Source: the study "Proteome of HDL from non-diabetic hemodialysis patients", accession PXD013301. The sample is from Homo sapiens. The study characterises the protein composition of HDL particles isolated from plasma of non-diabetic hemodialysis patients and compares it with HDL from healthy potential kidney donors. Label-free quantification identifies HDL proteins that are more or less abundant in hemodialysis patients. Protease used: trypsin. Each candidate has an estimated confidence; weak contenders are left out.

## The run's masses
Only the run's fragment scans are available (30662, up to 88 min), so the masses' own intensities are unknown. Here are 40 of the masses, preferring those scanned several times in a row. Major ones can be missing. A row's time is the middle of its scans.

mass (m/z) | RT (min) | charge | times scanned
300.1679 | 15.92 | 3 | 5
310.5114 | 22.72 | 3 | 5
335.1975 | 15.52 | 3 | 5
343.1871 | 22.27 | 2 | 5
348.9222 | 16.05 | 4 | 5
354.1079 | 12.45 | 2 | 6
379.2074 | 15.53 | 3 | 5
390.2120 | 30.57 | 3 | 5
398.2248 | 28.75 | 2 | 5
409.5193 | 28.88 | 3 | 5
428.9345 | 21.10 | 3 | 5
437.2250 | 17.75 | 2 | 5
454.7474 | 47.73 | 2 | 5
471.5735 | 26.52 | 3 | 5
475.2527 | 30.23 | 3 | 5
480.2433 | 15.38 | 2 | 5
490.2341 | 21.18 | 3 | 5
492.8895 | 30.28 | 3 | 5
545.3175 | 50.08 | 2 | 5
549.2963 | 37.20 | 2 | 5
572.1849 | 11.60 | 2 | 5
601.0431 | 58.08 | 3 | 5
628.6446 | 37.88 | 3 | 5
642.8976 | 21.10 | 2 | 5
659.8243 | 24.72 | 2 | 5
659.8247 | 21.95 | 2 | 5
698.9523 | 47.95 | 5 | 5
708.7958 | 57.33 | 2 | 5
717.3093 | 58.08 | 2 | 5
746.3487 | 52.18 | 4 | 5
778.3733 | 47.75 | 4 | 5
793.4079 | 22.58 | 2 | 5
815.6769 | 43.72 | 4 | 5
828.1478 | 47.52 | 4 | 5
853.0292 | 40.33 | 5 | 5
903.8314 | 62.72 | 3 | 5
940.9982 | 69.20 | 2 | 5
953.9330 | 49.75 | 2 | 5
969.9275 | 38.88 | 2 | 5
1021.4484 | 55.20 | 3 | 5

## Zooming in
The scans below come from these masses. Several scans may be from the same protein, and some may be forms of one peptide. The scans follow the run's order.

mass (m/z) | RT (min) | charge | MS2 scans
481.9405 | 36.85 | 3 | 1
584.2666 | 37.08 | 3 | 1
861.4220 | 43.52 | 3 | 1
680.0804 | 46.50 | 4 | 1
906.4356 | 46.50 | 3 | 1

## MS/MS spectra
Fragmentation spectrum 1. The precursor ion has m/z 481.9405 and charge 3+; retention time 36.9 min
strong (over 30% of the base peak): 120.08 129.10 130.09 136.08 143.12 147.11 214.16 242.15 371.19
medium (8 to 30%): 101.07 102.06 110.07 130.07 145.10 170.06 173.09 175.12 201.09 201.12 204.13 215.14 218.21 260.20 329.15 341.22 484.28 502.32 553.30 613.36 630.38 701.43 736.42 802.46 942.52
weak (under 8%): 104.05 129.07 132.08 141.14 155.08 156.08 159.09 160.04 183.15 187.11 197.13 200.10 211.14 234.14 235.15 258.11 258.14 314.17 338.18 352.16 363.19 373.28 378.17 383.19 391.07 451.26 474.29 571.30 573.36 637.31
Peak annotations:
147.11 → y1
260.20 → y2
373.28 → y3
502.32 → y4
630.38 → y5
701.43 → y6
802.46 → y7
242.15 → b2
371.19 → b3
484.28 → b4
571.30 → b5
129.10 → y1-H2O
130.09 → y1-NH3
613.36 → y5-NH3
942.52 → y9-H2O
553.30 → b5-H2O
143.12 → a1
214.16 → a2
145.10 → internal AT-CO
155.08 → internal AT-H2O
173.09 → internal AT
200.10 → internal AQ
201.09 → internal AE
201.12 → internal LS
258.11 → internal QE
314.17 → internal AEL
329.15 → internal AQE
101.07 → imm(Q)
102.06 → imm(E)
Best hit: [+57.0215]-IAELSATAQEIIK [75%]
Protein: Apolipoprotein B-100 (APOB, P04114), if the peptide is right

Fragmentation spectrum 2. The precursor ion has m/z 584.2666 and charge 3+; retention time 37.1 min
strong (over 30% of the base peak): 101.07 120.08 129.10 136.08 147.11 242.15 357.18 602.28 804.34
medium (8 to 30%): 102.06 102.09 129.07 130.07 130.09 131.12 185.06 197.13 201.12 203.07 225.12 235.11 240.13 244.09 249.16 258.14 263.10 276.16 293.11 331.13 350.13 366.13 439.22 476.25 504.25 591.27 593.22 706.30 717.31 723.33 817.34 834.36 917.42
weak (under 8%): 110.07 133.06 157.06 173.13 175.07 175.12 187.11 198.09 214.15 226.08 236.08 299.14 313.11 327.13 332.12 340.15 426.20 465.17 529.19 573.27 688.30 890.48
Peak annotations:
147.11 → y1
276.16 → y2
439.22 → y3
602.28 → y4
717.31 → y5
804.34 → y6
917.42 → y7
242.15 → b2
357.18 → b3
504.25 → b4
591.27 → b5
706.30 → b6
834.36 → b7
129.10 → y1-H2O
130.09 → y1-NH3
258.14 → y2-H2O
130.07 → y2-NH3 2+
225.12 → b2-NH3
340.15 → b3-NH3
573.27 → b5-H2O
688.30 → b6-H2O
817.34 → b7-NH3
214.15 → a2
476.25 → a4
173.13 → internal LS-CO
175.07 → internal SD-CO
185.06 → internal SD-H2O
201.12 → internal LS
203.07 → internal SD
235.11 → internal FS
244.09 → internal QD
263.10 → internal DF
293.11 → internal YE
299.14 → internal YY-CO
313.11 → internal SDQ-H2O
327.13 → internal YY
331.13 → internal SDQ
332.12 → internal DFS-H2O
350.13 → internal DFS
366.13 → internal SDY
529.19 → internal SDYY
101.07 → imm(Q)
102.06 → imm(E)
120.08 → imm(F)
136.08 → imm(Y)
Best hit: LQDFSDQLSDYYEK [99%]
Protein: Apolipoprotein B-100 (APOB, P04114)

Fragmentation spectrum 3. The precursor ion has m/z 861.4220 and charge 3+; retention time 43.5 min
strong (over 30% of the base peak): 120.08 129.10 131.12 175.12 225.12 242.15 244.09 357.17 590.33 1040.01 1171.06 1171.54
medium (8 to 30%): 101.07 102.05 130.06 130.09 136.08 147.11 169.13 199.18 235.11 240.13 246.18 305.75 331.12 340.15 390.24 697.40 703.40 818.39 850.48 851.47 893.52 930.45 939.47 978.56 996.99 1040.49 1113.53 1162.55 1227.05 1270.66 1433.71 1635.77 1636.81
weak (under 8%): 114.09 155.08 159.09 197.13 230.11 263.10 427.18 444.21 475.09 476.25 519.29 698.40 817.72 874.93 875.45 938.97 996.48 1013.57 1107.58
Relative to scan 2, this peptide measures about 831.47 Da heavier. Recurring here: scan 2's b2 and b3. Moved by the same mass: scan 2's y1 to 978.56 (y8 here), y3 to 1270.66 (y10 here).
Peak annotations:
175.12 → y1
390.24 → y3
519.29 → y4
590.33 → y5
703.40 → y6
850.48 → y7
978.56 → y8
1270.66 → y10
1433.71 → y11
1635.77 → y13
818.39 → y13 2+
874.93 → y14 2+
938.97 → y15 2+
996.48 → y16 2+
1040.01 → y17 2+
1113.53 → y18 2+
1171.06 → y19 2+
242.15 → b2
357.17 → b3
930.45 → y15-NH3 2+
1162.55 → y19-NH3 2+
225.12 → b2-NH3
340.15 → b3-NH3
235.11 → internal FS
244.09 → internal QD
263.10 → internal DF
331.12 → internal SDQ
101.07 → imm(Q)
102.05 → imm(E)
120.08 → imm(F)
136.08 → imm(Y)
Best hit: LQDFSDQLSDYYEKFIAESKR [99%]
Protein: Apolipoprotein B-100 (APOB, P04114)

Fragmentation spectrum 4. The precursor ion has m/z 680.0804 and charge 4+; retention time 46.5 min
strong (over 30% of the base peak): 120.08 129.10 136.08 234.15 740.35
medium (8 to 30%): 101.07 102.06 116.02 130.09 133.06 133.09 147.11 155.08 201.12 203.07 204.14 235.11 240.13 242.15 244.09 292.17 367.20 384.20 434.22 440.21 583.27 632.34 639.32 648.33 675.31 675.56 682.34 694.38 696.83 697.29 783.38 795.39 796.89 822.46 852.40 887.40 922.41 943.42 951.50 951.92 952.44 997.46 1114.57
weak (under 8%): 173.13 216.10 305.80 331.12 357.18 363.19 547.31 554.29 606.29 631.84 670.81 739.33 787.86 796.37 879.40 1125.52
Peak annotations:
147.11 → y1
234.15 → y2
363.19 → y3
434.22 → y4
547.31 → y5
694.38 → y6
822.46 → y7
951.50 → y8
1114.57 → y9
639.32 → y10 2+
696.83 → y11 2+
740.35 → y12 2+
796.89 → y13 2+
292.17 → b2
648.33 → b5
795.39 → b6
997.46 → b8
1125.52 → b9
675.31 → b16 3+
129.10 → y1-H2O
130.09 → y1-NH3
852.40 → y14-NH3 2+
173.13 → internal LS-CO
201.12 → internal LS
203.07 → internal SD
216.10 → internal QD-CO
235.11 → internal FS
242.15 → internal LQ
244.09 → internal QD
357.18 → internal LQD
101.07 → imm(Q)
102.06 → imm(E)
120.08 → imm(F)
136.08 → imm(Y)
Best hit: YKLQDFSDQLSDYYEKFIAESK [99%]
Protein: Apolipoprotein B-100 (APOB, P04114)

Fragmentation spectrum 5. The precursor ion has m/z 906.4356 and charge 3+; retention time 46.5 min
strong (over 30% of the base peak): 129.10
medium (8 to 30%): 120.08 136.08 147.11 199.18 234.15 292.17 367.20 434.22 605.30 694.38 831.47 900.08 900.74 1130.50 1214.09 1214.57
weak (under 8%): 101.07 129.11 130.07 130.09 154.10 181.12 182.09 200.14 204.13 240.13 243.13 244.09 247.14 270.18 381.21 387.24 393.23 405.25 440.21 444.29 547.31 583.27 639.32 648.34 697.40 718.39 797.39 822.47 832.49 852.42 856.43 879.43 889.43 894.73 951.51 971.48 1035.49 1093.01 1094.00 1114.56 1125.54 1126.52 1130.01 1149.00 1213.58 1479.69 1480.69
Same neutral mass as scan 4, in a different charge state and at about the same time. Recurring here: scan 4's y2, y4, y5, y6, y7, y8, y9 and y10 2+.
Peak annotations:
147.11 → y1
234.15 → y2
434.22 → y4
547.31 → y5
694.38 → y6
822.47 → y7
951.51 → y8
1114.56 → y9
639.32 → y10 2+
1479.69 → y12
1035.49 → y17 2+
1093.01 → y18 2+
1213.58 → y20 2+
292.17 → b2
405.25 → b3
648.34 → b5
1125.54 → b9
129.10 → y1-H2O
130.09 → y1-NH3
852.42 → y14-NH3 2+
387.24 → b3-H2O
101.07 → imm(Q)
120.08 → imm(F)
136.08 → imm(Y)
Best hit: YKLQDFSDQLSDYYEKFIAESK [99%]
Protein: Apolipoprotein B-100 (APOB, P04114)

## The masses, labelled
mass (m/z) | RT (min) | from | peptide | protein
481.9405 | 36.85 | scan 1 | [+57.0215]-IAELSATAQEIIK (uncertain) | APOB, if the peptide is right
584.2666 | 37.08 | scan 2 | LQDFSDQLSDYYEK | APOB
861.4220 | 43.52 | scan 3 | LQDFSDQLSDYYEKFIAESKR | APOB
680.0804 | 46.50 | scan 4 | YKLQDFSDQLSDYYEKFIAESK | APOB
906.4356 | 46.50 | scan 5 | YKLQDFSDQLSDYYEKFIAESK | APOB

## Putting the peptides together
- Scans 2, 3, 4 and 5: 3 peptides of Apolipoprotein B-100 (APOB, P04114). These scans cover residues 4497-4519 of its 4563 residues. Scan 1 may belong here too.